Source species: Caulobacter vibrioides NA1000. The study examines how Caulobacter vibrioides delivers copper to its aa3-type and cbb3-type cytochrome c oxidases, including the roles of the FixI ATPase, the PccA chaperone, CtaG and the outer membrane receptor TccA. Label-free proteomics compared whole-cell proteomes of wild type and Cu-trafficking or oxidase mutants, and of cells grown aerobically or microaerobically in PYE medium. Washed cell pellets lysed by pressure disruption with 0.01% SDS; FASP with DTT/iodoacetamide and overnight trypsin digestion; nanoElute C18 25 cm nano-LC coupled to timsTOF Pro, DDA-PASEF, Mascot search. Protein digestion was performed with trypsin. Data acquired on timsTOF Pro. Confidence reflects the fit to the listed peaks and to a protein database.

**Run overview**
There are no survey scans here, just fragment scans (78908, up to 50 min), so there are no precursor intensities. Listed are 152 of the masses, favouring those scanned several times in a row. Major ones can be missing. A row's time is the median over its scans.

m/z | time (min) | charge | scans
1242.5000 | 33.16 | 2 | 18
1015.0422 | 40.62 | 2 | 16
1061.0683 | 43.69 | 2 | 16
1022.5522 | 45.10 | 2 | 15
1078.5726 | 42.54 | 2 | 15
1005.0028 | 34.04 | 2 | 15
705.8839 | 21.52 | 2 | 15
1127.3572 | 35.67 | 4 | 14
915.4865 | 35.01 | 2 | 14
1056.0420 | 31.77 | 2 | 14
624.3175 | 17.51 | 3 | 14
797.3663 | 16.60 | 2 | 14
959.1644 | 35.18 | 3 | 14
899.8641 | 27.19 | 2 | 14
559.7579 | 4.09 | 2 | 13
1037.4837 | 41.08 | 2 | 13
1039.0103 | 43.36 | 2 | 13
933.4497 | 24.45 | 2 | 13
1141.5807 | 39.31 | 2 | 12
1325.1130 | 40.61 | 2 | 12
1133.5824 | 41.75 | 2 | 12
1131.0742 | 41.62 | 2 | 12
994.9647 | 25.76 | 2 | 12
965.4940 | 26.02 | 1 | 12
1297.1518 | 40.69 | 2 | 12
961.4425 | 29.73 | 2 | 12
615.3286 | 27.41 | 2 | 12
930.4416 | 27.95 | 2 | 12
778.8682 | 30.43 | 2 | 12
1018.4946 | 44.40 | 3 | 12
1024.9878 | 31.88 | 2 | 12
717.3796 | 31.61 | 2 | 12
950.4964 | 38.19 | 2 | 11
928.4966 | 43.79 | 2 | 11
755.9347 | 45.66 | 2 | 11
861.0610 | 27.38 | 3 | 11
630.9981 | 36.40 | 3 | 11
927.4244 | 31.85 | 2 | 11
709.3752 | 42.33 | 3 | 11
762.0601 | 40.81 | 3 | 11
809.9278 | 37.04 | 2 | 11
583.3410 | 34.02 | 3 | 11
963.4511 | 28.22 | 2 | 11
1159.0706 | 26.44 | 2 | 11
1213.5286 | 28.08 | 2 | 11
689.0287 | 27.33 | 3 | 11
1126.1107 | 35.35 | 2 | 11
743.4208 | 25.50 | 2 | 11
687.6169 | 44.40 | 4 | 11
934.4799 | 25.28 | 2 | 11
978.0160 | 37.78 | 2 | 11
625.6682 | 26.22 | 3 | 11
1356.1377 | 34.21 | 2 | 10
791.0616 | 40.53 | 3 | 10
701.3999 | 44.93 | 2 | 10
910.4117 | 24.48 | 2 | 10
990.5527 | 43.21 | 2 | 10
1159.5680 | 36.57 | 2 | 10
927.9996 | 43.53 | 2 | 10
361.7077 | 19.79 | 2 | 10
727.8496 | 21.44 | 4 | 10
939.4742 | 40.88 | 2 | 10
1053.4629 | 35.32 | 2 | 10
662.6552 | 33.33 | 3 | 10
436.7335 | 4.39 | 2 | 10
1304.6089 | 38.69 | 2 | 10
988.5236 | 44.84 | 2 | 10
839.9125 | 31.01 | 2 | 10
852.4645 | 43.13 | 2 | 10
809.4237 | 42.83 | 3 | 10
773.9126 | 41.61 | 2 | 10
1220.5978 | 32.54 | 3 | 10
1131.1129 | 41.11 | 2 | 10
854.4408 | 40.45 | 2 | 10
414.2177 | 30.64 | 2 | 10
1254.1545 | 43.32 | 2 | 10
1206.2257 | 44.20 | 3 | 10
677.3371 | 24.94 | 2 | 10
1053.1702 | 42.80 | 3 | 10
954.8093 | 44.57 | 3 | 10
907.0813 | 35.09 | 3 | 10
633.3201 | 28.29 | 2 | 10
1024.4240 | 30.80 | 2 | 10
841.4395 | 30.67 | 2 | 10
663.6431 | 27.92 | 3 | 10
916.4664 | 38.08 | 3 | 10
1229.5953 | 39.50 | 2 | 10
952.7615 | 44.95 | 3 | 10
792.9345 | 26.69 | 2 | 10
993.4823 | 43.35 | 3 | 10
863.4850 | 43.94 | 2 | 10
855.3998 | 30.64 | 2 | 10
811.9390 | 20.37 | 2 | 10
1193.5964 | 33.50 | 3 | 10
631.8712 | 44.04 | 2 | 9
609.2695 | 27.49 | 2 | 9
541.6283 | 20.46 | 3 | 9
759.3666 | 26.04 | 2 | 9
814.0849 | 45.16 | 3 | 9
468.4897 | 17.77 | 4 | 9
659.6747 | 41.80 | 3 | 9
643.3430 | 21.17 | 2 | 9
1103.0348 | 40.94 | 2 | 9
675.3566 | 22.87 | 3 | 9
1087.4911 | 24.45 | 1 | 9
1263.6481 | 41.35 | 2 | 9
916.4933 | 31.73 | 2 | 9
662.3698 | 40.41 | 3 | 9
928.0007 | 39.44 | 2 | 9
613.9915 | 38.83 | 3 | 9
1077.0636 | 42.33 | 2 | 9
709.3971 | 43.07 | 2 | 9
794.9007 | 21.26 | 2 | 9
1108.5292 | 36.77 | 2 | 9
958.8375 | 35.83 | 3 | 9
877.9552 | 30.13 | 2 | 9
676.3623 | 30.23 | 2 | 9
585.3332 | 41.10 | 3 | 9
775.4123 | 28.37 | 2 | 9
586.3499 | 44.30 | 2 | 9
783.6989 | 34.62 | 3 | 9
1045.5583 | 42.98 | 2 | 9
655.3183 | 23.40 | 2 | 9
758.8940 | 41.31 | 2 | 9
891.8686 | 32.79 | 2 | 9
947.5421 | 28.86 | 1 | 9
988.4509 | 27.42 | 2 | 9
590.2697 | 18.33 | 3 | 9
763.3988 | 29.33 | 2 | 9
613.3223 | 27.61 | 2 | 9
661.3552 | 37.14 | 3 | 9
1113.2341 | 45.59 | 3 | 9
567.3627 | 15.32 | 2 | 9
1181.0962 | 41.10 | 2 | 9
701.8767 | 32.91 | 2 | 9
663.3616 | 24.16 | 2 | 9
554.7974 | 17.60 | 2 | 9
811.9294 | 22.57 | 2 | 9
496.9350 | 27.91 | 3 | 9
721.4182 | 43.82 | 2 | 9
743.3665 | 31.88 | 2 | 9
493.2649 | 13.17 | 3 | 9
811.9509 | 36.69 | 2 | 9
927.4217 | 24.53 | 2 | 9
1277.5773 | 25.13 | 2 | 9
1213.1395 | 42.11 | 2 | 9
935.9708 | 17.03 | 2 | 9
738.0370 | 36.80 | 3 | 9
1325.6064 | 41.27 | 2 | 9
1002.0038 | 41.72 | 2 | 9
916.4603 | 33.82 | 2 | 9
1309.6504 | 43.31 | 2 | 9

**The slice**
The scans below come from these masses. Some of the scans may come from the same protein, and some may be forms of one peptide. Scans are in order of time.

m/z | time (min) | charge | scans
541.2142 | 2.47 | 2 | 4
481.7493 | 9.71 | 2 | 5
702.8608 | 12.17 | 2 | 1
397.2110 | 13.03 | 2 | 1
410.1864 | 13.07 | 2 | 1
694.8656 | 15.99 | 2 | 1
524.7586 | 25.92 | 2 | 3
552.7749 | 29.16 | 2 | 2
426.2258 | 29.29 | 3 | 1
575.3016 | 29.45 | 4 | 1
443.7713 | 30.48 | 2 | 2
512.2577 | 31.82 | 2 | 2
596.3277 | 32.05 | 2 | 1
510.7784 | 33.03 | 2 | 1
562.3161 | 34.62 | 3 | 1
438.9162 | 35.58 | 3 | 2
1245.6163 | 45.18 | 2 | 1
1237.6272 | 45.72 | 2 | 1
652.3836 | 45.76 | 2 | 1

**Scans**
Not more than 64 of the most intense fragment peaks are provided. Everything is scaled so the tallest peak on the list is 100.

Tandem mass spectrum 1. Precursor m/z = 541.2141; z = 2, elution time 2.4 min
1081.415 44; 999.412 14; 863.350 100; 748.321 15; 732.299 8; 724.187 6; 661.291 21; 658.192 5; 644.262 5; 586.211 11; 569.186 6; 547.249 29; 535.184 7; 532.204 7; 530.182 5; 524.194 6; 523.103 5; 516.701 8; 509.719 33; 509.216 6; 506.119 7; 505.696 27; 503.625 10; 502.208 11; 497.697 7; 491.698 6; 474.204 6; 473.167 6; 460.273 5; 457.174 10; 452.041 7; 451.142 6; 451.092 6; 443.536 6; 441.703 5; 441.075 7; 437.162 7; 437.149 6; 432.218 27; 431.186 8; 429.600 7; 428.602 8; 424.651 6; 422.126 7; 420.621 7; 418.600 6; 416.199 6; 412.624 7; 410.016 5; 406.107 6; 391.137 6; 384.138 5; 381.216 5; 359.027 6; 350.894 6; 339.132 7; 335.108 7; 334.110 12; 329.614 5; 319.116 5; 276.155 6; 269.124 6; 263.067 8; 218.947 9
Possible peptides:
1) AM[Oxidation]DSNDQER	0.99
From: Large ribosomal subunit assembly factor BipA (bipA, A0A0H3C6J8)
Marked peaks:
  432.218 y3
  547.249 y4
  661.291 y5
  748.321 y6
  863.350 y7
  505.696 y8++
  334.110 b3
  535.184 b5
  644.262 y5-NH3
  586.211 b6-CH4SO
  509.216 p-CH4SO++
  532.204 p-H2O++

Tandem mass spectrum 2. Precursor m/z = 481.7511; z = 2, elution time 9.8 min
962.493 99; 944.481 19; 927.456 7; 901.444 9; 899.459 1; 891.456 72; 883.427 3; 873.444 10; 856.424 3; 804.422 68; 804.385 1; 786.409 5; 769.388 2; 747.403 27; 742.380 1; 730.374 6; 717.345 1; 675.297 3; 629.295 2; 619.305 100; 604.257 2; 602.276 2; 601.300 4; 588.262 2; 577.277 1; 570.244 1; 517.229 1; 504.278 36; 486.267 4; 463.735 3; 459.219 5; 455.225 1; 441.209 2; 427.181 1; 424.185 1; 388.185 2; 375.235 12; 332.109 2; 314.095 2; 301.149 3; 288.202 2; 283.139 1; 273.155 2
Possible peptides:
1) ASGKDESIR	0.99
From: Large ribosomal subunit assembly factor BipA (bipA, A0A0H3C6J8)
Marked peaks:
  288.202 y2
  375.235 y3
  504.278 y4
  619.305 y5
  747.403 y6
  804.422 y7
  891.456 y8
  459.219 b5
  588.262 b6
  675.297 b7
  486.267 y4-H2O
  601.300 y5-H2O
  602.276 y5-NH3
  301.149 y5-H2O++
  730.374 y6-NH3
  786.409 y7-H2O
  873.444 y8-H2O
  441.209 b5-H2O
  962.493 p
  273.155 int(SGK)
  332.109 int(DES)
  388.185 int(SGKD)

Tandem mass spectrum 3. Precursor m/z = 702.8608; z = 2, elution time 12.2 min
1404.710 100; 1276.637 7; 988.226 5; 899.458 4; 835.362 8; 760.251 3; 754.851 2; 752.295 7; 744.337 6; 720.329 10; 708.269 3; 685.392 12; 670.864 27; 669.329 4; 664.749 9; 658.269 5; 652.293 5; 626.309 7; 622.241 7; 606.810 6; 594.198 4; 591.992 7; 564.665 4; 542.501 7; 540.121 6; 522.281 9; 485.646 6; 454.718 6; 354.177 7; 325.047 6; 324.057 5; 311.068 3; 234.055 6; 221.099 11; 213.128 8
Possible peptides:
1) KAELKDM[Oxidation]GPSGAGK	0.60
From: Large ribosomal subunit assembly factor BipA (bipA, A0A0H3C6J8), if the peptide is right
Marked peaks:
  720.329 y8
  835.362 y9
  1276.637 y13
  685.392 b6
  899.458 y10-CH4SO
  670.864 p-CH4SO++
  1404.710 p

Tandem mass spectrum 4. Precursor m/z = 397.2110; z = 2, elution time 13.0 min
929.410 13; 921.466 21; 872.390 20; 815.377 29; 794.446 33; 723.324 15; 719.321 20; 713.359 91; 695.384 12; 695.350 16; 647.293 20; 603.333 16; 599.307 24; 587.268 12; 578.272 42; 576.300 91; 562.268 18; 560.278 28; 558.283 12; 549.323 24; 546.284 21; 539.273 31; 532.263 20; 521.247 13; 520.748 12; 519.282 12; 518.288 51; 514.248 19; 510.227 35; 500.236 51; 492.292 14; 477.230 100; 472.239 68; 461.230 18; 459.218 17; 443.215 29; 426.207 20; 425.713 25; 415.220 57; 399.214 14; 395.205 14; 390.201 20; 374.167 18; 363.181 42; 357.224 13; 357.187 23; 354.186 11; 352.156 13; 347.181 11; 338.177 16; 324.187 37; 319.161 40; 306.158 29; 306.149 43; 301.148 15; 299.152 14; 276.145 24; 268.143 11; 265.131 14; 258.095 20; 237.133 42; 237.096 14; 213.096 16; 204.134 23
Possible peptides: unidentified
Some peaks fit a peptide that may have been co-isolated: IGPAHHVSADGK [z=3] - y2 204.134, y3 319.161, y4 390.201, y5 477.230, y6 576.300, y7 713.359

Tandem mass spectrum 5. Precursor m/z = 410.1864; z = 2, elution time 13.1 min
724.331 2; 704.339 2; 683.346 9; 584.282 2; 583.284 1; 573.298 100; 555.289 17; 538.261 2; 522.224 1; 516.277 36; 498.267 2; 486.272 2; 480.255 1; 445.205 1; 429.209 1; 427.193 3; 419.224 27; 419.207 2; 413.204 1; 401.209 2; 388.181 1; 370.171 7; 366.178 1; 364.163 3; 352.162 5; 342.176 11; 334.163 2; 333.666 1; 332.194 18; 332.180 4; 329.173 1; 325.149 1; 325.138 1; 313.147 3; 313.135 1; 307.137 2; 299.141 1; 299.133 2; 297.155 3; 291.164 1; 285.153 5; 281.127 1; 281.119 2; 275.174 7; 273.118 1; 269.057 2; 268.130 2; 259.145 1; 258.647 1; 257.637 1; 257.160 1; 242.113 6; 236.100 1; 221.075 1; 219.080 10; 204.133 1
Possible peptides:
1) DMGPSGAGK	0.99
From: Large ribosomal subunit assembly factor BipA (bipA, A0A0H3C6J8)
Marked peaks:
  204.133 y2
  275.174 y3
  332.194 y4
  419.224 y5
  516.277 y6
  258.647 y6++
  573.298 y7
  704.339 y8
  257.160 y3-H2O
  401.209 y5-H2O
  498.267 y6-H2O
  555.289 y7-H2O
  219.080 a2
  242.113 int(GPS)
  273.118 int(SGAG)
  299.133 int(GPSG)
  370.171 int(PSGAG)

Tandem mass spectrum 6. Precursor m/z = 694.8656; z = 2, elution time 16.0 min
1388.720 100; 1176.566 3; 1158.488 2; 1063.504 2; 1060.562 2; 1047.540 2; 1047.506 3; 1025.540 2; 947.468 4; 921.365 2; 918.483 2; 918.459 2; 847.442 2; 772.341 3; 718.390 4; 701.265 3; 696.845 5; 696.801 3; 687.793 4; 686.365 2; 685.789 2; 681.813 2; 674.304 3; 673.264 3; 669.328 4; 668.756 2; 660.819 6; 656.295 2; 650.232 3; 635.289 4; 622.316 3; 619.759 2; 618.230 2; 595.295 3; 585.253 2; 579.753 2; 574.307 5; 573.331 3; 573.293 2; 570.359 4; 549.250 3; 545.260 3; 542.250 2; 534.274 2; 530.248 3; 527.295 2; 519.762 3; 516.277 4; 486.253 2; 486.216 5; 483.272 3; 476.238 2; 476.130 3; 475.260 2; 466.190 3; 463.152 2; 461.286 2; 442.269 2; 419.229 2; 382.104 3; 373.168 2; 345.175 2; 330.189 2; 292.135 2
Relative to scan 5, the neutral mass is about 569.36 Da heavier. The peaks in common include that scan's y5, y6 and y7.
Possible peptides:
1) KAELKDMGPSGAGK	0.90
From: Large ribosomal subunit assembly factor BipA (bipA, A0A0H3C6J8)
Marked peaks:
  419.229 y5
  516.277 y6
  573.293 y7
  947.468 y10
  1060.562 y11
  595.295 y12++
  442.269 b4
  570.359 b5
  1388.720 p

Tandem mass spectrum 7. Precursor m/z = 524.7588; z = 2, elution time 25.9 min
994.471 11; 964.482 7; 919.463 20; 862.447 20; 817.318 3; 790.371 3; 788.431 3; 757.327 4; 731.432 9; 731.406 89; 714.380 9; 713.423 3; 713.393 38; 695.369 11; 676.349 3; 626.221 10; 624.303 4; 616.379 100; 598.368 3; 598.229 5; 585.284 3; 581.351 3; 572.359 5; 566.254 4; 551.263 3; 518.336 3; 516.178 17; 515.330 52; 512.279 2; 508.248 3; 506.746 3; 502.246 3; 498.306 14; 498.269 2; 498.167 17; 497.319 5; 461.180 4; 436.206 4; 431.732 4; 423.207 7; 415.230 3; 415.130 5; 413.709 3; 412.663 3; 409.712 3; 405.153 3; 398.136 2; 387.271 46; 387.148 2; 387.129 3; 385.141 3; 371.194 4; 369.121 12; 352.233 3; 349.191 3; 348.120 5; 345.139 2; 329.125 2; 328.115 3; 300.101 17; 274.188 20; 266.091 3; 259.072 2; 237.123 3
Possible peptides:
1) EGMDTQLVR	0.99
From: 2-dehydro-3-deoxygluconokinase (CCNA_01110, A0A0H3C5K3)
Marked peaks:
  274.188 y2
  387.271 y3
  515.330 y4
  616.379 y5
  731.406 y6
  862.447 y7
  431.732 y7++
  919.463 y8
  497.319 y4-H2O
  498.306 y4-NH3
  598.368 y5-H2O
  713.393 y6-H2O
  714.380 y6-NH3
  300.101 b3-H2O
  415.130 b4-H2O
  516.178 b5-H2O
  757.327 b7-H2O
  345.139 int(DTQ)
  348.120 int(MDT)

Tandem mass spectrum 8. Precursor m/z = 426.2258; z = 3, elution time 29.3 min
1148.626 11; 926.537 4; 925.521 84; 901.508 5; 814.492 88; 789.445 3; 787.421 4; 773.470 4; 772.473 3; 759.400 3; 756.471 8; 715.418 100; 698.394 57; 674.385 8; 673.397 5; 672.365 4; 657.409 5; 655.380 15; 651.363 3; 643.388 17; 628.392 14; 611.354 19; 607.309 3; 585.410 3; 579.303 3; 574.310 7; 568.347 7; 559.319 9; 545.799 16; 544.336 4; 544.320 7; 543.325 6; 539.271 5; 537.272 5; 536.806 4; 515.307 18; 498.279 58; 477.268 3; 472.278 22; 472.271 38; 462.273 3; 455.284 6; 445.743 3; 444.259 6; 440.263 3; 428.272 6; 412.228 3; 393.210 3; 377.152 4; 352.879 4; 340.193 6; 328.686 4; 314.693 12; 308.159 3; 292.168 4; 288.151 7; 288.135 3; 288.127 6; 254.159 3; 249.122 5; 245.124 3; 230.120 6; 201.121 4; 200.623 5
Possible peptides:
1) EGFEVSISRPR	0.99
From: Large ribosomal subunit assembly factor BipA (bipA, A0A0H3C6J8)
Marked peaks:
  428.272 y3
  515.307 y4
  628.392 y5
  314.693 y5++
  715.418 y6
  814.492 y7
  472.271 y8++
  545.799 y9++
  574.310 y10++
  254.159 y2-H2O
  498.279 y4-NH3
  611.354 y5-NH3
  698.394 y6-NH3
  925.521 y8-H2O
  536.806 y9-H2O++
  201.121 int(SI)
  444.259 int(SISR)

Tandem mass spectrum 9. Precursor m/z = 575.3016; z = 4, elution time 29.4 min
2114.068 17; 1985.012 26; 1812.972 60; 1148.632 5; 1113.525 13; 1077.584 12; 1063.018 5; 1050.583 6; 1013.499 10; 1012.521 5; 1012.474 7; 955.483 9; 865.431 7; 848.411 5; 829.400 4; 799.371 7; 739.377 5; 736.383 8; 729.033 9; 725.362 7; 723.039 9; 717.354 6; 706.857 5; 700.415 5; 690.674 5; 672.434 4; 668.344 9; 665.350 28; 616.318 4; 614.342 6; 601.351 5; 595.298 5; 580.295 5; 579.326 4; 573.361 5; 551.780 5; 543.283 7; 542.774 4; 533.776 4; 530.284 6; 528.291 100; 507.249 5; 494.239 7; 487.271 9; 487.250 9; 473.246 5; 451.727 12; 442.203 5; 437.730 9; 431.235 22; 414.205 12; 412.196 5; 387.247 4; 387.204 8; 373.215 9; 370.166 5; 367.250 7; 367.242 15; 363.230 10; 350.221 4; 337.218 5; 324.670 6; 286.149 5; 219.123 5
Possible peptides:
1) LAEGDPLRPHVTFEAHPQAGR	0.99
From: Ribosomal-protein-alanine acetyltransferase (CCNA_00213, A0A0H3C318)
Marked peaks:
  431.235 y4
  528.291 y5
  665.350 y6
  736.383 y7
  865.431 y8
  1113.525 y10
  1812.972 y16
  1985.012 y18
  2114.068 y19
  729.033 y20+++
  286.149 y3-NH3
  414.205 y4-NH3
  324.670 y6-NH3++
  848.411 y8-NH3
  955.483 y17-H2O++

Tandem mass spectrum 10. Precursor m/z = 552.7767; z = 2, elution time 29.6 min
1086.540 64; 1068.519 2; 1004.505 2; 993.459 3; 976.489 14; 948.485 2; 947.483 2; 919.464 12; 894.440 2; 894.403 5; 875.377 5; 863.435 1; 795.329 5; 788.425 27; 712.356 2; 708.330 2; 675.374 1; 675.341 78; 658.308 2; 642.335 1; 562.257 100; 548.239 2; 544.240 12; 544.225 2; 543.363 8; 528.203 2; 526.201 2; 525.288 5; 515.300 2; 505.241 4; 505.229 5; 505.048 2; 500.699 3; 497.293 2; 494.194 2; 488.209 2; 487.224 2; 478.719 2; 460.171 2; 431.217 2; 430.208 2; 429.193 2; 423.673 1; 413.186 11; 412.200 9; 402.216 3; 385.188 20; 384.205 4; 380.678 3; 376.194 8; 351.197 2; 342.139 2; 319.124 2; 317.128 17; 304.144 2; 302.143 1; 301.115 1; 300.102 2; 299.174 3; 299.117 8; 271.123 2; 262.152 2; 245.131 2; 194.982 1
Possible peptides:
1) QGMIIGENSR	0.99
From: Large ribosomal subunit assembly factor BipA (bipA, A0A0H3C6J8)
Marked peaks:
  262.152 y2
  376.194 y3
  505.241 y4
  562.257 y5
  675.341 y6
  788.425 y7
  919.464 y8
  976.489 y9
  317.128 b3
  430.208 b4
  487.224 y4-H2O
  488.209 y4-NH3
  544.240 y5-H2O
  658.308 y6-NH3
  299.117 b3-H2O
  300.102 b3-NH3
  412.200 b4-H2O
  413.186 b4-NH3
  525.288 b5-H2O
  402.216 a4
  245.131 int(MI)
  301.115 int(GEN)

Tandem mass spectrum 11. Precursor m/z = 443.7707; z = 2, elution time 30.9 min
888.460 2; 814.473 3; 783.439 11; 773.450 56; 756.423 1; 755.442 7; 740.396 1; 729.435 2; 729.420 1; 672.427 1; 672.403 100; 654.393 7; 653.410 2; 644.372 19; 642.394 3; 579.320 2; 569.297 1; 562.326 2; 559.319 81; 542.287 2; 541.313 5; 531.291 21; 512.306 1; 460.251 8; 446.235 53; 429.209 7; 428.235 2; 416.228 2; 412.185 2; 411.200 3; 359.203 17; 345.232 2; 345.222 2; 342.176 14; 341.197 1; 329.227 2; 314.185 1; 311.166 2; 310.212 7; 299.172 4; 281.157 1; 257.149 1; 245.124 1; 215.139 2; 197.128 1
Possible peptides:
1) ITLLSPSR	0.99
From: Large ribosomal subunit assembly factor BipA (bipA, A0A0H3C6J8)
Marked peaks:
  359.203 y3
  446.235 y4
  559.319 y5
  672.403 y6
  773.450 y7
  215.139 b2
  245.124 y2-NH3
  342.176 y3-NH3
  429.209 y4-NH3
  541.313 y5-H2O
  542.287 y5-NH3
  654.393 y6-H2O
  755.442 y7-H2O
  756.423 y7-NH3
  197.128 b2-H2O
  310.212 b3-H2O

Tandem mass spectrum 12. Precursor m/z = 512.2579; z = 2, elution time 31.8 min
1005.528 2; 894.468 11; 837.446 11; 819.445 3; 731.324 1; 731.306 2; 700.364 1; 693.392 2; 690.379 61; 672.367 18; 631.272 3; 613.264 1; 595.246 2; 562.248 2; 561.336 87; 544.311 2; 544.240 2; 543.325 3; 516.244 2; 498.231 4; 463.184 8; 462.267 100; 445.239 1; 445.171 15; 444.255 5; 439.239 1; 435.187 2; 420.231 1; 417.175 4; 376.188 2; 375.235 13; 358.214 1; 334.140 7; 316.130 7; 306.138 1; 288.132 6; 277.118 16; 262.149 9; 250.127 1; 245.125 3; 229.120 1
Against scan 8, this peptide measures about 253.15 Da lighter. Shifted by that mass: scan 8's y4 to 262.149 (y2 here), y5 to 375.235 (y3 here), y6 to 462.267 (y4 here), y7 to 561.336 (y5 here).
Possible peptides:
1) EGFEVSISR	0.99
From: Large ribosomal subunit assembly factor BipA (bipA, A0A0H3C6J8)
Marked peaks:
  262.149 y2
  375.235 y3
  462.267 y4
  561.336 y5
  690.379 y6
  837.446 y7
  894.468 y8
  334.140 b3
  463.184 b4
  562.248 b5
  245.125 y2-NH3
  444.255 y4-H2O
  445.239 y4-NH3
  543.325 y5-H2O
  544.311 y5-NH3
  672.367 y6-H2O
  316.130 b3-H2O
  445.171 b4-H2O
  544.240 b5-H2O
  631.272 b6-H2O
  435.187 a4
  229.120 int(EV)
  277.118 int(FE)
  376.188 int(FEV)

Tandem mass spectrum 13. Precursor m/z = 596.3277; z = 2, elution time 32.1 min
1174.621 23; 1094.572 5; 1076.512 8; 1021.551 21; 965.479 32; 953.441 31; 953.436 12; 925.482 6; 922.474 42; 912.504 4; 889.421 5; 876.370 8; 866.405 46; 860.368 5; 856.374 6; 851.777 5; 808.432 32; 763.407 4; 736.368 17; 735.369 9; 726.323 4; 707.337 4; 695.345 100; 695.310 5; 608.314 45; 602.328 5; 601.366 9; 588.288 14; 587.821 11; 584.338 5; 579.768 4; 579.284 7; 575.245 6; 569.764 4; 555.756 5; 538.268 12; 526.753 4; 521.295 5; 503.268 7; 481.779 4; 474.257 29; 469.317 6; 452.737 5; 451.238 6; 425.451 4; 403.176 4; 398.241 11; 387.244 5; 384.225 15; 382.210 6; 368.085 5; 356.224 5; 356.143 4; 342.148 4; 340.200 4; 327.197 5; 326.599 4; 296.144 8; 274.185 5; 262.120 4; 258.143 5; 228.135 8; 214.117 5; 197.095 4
Possible peptides:
1) VAVNISSAQFR	0.99
From: PAS-family GGDEF/EAL protein (CCNA_00692, A0A0H3C5D0)
Marked peaks:
  608.314 y5
  695.345 y6
  808.432 y7
  922.474 y8
  1021.551 y9
  384.225 b4
  584.338 b6
  296.144 y5-NH3++
  452.737 y8-H2O++
  587.821 p-NH3++
  398.241 int(AVNI)
Further peaks fit a co-eluting peptide: VQVMFNPTEK [z=2] - b2 228.135, y4 474.257, y6 735.369, y7 866.405, y8 965.479

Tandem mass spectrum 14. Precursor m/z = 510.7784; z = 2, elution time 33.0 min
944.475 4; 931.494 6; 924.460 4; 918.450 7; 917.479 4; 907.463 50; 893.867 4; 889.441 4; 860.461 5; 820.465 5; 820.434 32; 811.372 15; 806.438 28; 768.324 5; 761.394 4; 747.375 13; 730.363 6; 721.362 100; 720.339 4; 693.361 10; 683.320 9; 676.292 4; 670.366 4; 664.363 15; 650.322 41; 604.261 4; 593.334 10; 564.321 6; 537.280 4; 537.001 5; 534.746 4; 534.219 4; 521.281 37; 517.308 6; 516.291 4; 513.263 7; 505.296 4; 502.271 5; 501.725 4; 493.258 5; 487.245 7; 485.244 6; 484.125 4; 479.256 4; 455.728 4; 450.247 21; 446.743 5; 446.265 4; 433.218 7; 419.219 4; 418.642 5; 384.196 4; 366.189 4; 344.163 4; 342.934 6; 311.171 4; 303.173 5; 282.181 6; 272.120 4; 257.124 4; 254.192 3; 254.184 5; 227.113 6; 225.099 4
Possible peptides:
1) LSVAEAFQR	0.99
From: Lysyl-tRNA synthetase (CCNA_00757, A0A0H3C7Q6)
Marked peaks:
  303.173 y2
  450.247 y3
  521.281 y4
  650.322 y5
  721.362 y6
  820.434 y7
  907.463 y8
  433.218 y3-NH3
  889.441 y8-H2O
  282.181 b3-H2O
  502.271 p-NH3++

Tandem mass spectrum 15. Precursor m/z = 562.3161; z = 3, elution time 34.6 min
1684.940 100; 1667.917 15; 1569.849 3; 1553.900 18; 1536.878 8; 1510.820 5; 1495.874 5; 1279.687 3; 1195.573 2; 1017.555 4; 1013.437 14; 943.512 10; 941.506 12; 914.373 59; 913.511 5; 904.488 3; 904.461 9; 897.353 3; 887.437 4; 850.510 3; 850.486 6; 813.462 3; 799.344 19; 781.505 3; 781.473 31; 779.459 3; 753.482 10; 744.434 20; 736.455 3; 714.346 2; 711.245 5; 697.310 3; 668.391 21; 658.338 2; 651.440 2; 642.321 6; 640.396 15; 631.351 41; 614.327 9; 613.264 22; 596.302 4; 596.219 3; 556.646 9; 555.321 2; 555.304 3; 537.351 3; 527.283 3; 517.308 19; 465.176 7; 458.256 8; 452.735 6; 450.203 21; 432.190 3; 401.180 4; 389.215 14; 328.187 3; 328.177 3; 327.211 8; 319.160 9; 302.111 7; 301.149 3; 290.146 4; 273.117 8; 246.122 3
Possible peptides:
1) MGLRPILC[Carbamidomethyl]INKVDR	0.99
From: Large ribosomal subunit assembly factor BipA (bipA, A0A0H3C6J8)
Marked peaks:
  290.146 y2
  389.215 y3
  517.308 y4
  631.351 y5
  744.434 y6
  904.461 y7
  452.735 y7++
  1017.555 y8
  1553.900 y13
  458.256 b4
  555.304 b5
  668.391 b6
  781.473 b7
  941.506 b8
  1510.820 b13
  273.117 y2-NH3
  614.327 y5-NH3
  887.437 y7-NH3
  1536.878 y13-NH3
  1279.687 b11-NH3
  640.396 a6
  753.482 a7
  913.511 a8
  556.646 p-NH3+++
  1684.940 p
  327.211 int(GLR)

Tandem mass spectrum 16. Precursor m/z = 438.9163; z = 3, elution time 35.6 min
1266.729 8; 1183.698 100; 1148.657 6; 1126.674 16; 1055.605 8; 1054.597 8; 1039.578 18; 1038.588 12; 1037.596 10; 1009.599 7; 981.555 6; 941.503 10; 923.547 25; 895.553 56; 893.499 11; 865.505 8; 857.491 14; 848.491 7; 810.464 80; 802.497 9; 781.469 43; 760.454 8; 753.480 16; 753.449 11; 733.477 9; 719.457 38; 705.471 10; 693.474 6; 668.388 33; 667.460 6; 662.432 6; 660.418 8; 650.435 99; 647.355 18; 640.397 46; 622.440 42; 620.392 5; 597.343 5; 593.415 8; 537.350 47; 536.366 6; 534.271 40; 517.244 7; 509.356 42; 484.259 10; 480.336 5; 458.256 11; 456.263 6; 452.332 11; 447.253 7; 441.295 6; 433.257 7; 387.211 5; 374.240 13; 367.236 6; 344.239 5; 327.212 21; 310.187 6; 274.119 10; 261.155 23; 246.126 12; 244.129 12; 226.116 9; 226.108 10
Compared with scan 15, this peptide measures about 370.20 Da lighter. Recurring here: scan 15's b4, b6, b7 and b8. Moved by the same mass: that scan's y5 to 261.155 (y2 here), y6 to 374.240 (y3 here), y7 to 534.271 (y4 here), y8 to 647.355 (y5 here), y13 to 1183.698 (y10 here).
Possible peptides:
1) MGLRPILC[Carbamidomethyl]INK	0.99
From: Large ribosomal subunit assembly factor BipA (bipA, A0A0H3C6J8)
Marked peaks:
  261.155 y2
  374.240 y3
  534.271 y4
  647.355 y5
  760.454 y6
  857.491 y7
  1126.674 y9
  1183.698 y10
  458.256 b4
  668.388 b6
  781.469 b7
  941.503 b8
  1054.597 b9
  244.129 y2-NH3
  517.244 y4-NH3
  640.397 a6
  753.480 a7
  327.212 int(GLR)
  484.259 int(PILC[Carbamidomethyl])
  597.343 int(PILC[Carbamidomethyl]I)
  1055.605 b9 M+1

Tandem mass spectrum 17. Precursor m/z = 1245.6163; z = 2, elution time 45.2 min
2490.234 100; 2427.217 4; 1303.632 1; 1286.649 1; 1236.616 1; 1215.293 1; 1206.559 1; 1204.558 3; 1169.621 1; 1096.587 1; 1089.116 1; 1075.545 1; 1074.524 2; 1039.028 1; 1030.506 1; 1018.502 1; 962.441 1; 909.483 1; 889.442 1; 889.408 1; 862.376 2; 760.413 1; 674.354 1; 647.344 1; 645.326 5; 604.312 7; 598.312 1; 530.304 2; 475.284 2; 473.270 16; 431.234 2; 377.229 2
Possible peptides:
1) ILGM[Oxidation]VDGC[Carbamidomethyl]VLLVDAEEGVMPQTK	0.99
From: Large ribosomal subunit assembly factor BipA (bipA, A0A0H3C6J8)
Marked peaks:
  473.270 y4
  604.312 y5
  760.413 y7
  889.442 y8
  1018.502 y9
  1204.558 y11
  1303.632 y12
  1030.506 y19++
  431.234 b4
  530.304 b5
  645.326 b6
  862.376 b8
  1074.524 b10
  1169.621 b11-H2O
  1236.616 p-H2O++
  2490.234 p

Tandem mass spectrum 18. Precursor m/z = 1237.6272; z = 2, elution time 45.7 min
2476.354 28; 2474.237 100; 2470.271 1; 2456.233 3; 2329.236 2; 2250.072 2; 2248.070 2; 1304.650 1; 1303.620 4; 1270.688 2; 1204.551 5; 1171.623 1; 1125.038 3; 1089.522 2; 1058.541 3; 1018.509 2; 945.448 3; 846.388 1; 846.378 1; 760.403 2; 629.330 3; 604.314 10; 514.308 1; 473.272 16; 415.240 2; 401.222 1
Relative to scan 17, the neutral mass is about 15.98 Da lighter. Shared peaks include that scan's y4, y5, y7, y11 and y12. Shifted by that mass: scan 17's b8 to 846.388, b10 to 1058.541.
Possible peptides:
1) ILGMVDGC[Carbamidomethyl]VLLVDAEEGVMPQTK	0.99
From: Large ribosomal subunit assembly factor BipA (bipA, A0A0H3C6J8)
Marked peaks:
  473.272 y4
  604.314 y5
  760.403 y7
  1089.522 y10
  1204.551 y11
  1303.620 y12
  2248.070 y21
  415.240 b4
  514.308 b5
  629.330 b6
  846.388 b8
  945.448 b9
  1058.541 b10
  1171.623 b11
  1270.688 b12
  2474.237 p
  401.222 int(LGMV)

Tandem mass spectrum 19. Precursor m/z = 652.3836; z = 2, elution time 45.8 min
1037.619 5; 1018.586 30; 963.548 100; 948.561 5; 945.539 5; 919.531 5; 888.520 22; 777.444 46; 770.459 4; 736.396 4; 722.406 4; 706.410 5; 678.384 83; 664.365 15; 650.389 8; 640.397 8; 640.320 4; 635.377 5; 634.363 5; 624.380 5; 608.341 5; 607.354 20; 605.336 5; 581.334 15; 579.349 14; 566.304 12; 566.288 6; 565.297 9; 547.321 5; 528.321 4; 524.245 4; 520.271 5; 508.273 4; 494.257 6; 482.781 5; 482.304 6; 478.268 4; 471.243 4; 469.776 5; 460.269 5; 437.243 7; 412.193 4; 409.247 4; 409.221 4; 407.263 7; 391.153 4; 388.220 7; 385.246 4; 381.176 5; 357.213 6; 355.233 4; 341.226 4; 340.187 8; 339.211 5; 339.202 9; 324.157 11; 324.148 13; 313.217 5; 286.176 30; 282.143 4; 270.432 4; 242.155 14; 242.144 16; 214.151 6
Possible peptides:
1) GAIVPPEIGLAPLG	0.90
From: 2-dehydro-3-deoxygluconokinase (CCNA_01110, A0A0H3C5K3)
Marked peaks:
  286.176 y3
  357.213 y4
  640.397 y7
  963.548 y10
  242.155 b3
  664.365 b7
  777.444 b8
  1018.586 b11
  339.202 y4-H2O
  945.539 y10-H2O
  214.151 a3
  324.157 int(PPE)
  340.187 int(PEI)
  355.233 int(IGLA)
  407.263 int(IVPP)
  494.257 int(PPEIG)

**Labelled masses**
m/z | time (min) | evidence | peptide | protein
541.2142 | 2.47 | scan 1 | AM[Oxidation]DSNDQER | bipA
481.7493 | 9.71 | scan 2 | ASGKDESIR | bipA
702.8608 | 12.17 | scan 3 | KAELKDM[Oxidation]GPSGAGK (uncertain) | bipA, if the peptide is right
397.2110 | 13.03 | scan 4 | unknown | -
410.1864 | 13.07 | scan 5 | DMGPSGAGK | bipA
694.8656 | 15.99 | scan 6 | KAELKDMGPSGAGK | bipA
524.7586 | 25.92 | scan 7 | EGMDTQLVR | 2-dehydro-3-deoxygluconokinase (A0A0H3C5K3)
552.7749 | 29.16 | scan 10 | QGMIIGENSR | bipA
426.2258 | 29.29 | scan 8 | EGFEVSISRPR | bipA
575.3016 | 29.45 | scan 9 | LAEGDPLRPHVTFEAHPQAGR | Ribosomal-protein-alanine acetyltransferase (A0A0H3C318)
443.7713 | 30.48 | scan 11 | ITLLSPSR | bipA
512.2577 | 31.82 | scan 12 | EGFEVSISR | bipA
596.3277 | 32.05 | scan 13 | VAVNISSAQFR | PAS-family GGDEF/EAL protein (A0A0H3C5D0)
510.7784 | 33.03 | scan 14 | LSVAEAFQR | Lysyl-tRNA synthetase (A0A0H3C7Q6)
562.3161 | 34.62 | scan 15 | MGLRPILC[Carbamidomethyl]INKVDR | bipA
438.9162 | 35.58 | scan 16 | MGLRPILC[Carbamidomethyl]INK | bipA
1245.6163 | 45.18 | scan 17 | ILGM[Oxidation]VDGC[Carbamidomethyl]VLLVDAEEGVMPQTK | bipA
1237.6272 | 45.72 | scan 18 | ILGMVDGC[Carbamidomethyl]VLLVDAEEGVMPQTK | bipA
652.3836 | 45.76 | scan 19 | GAIVPPEIGLAPLG | 2-dehydro-3-deoxygluconokinase (A0A0H3C5K3)

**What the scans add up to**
- Scans 1, 2, 5, 6, 8, 10, 11, 12, 15, 16, 17 and 18: 11 peptides of Large ribosomal subunit assembly factor BipA (bipA, A0A0H3C6J8). These scans cover residues 40-48, 90-112, 121-134, 382-392, 430-443, 446-453, 526-535 and 554-562 of its 610 residues. Scan 3 may belong here too.
- Scans 7 and 19: 2 peptides of 2-dehydro-3-deoxygluconokinase (CCNA_01110, A0A0H3C5K3). These scans cover residues 71-79 and 295-308 of its 308 residues.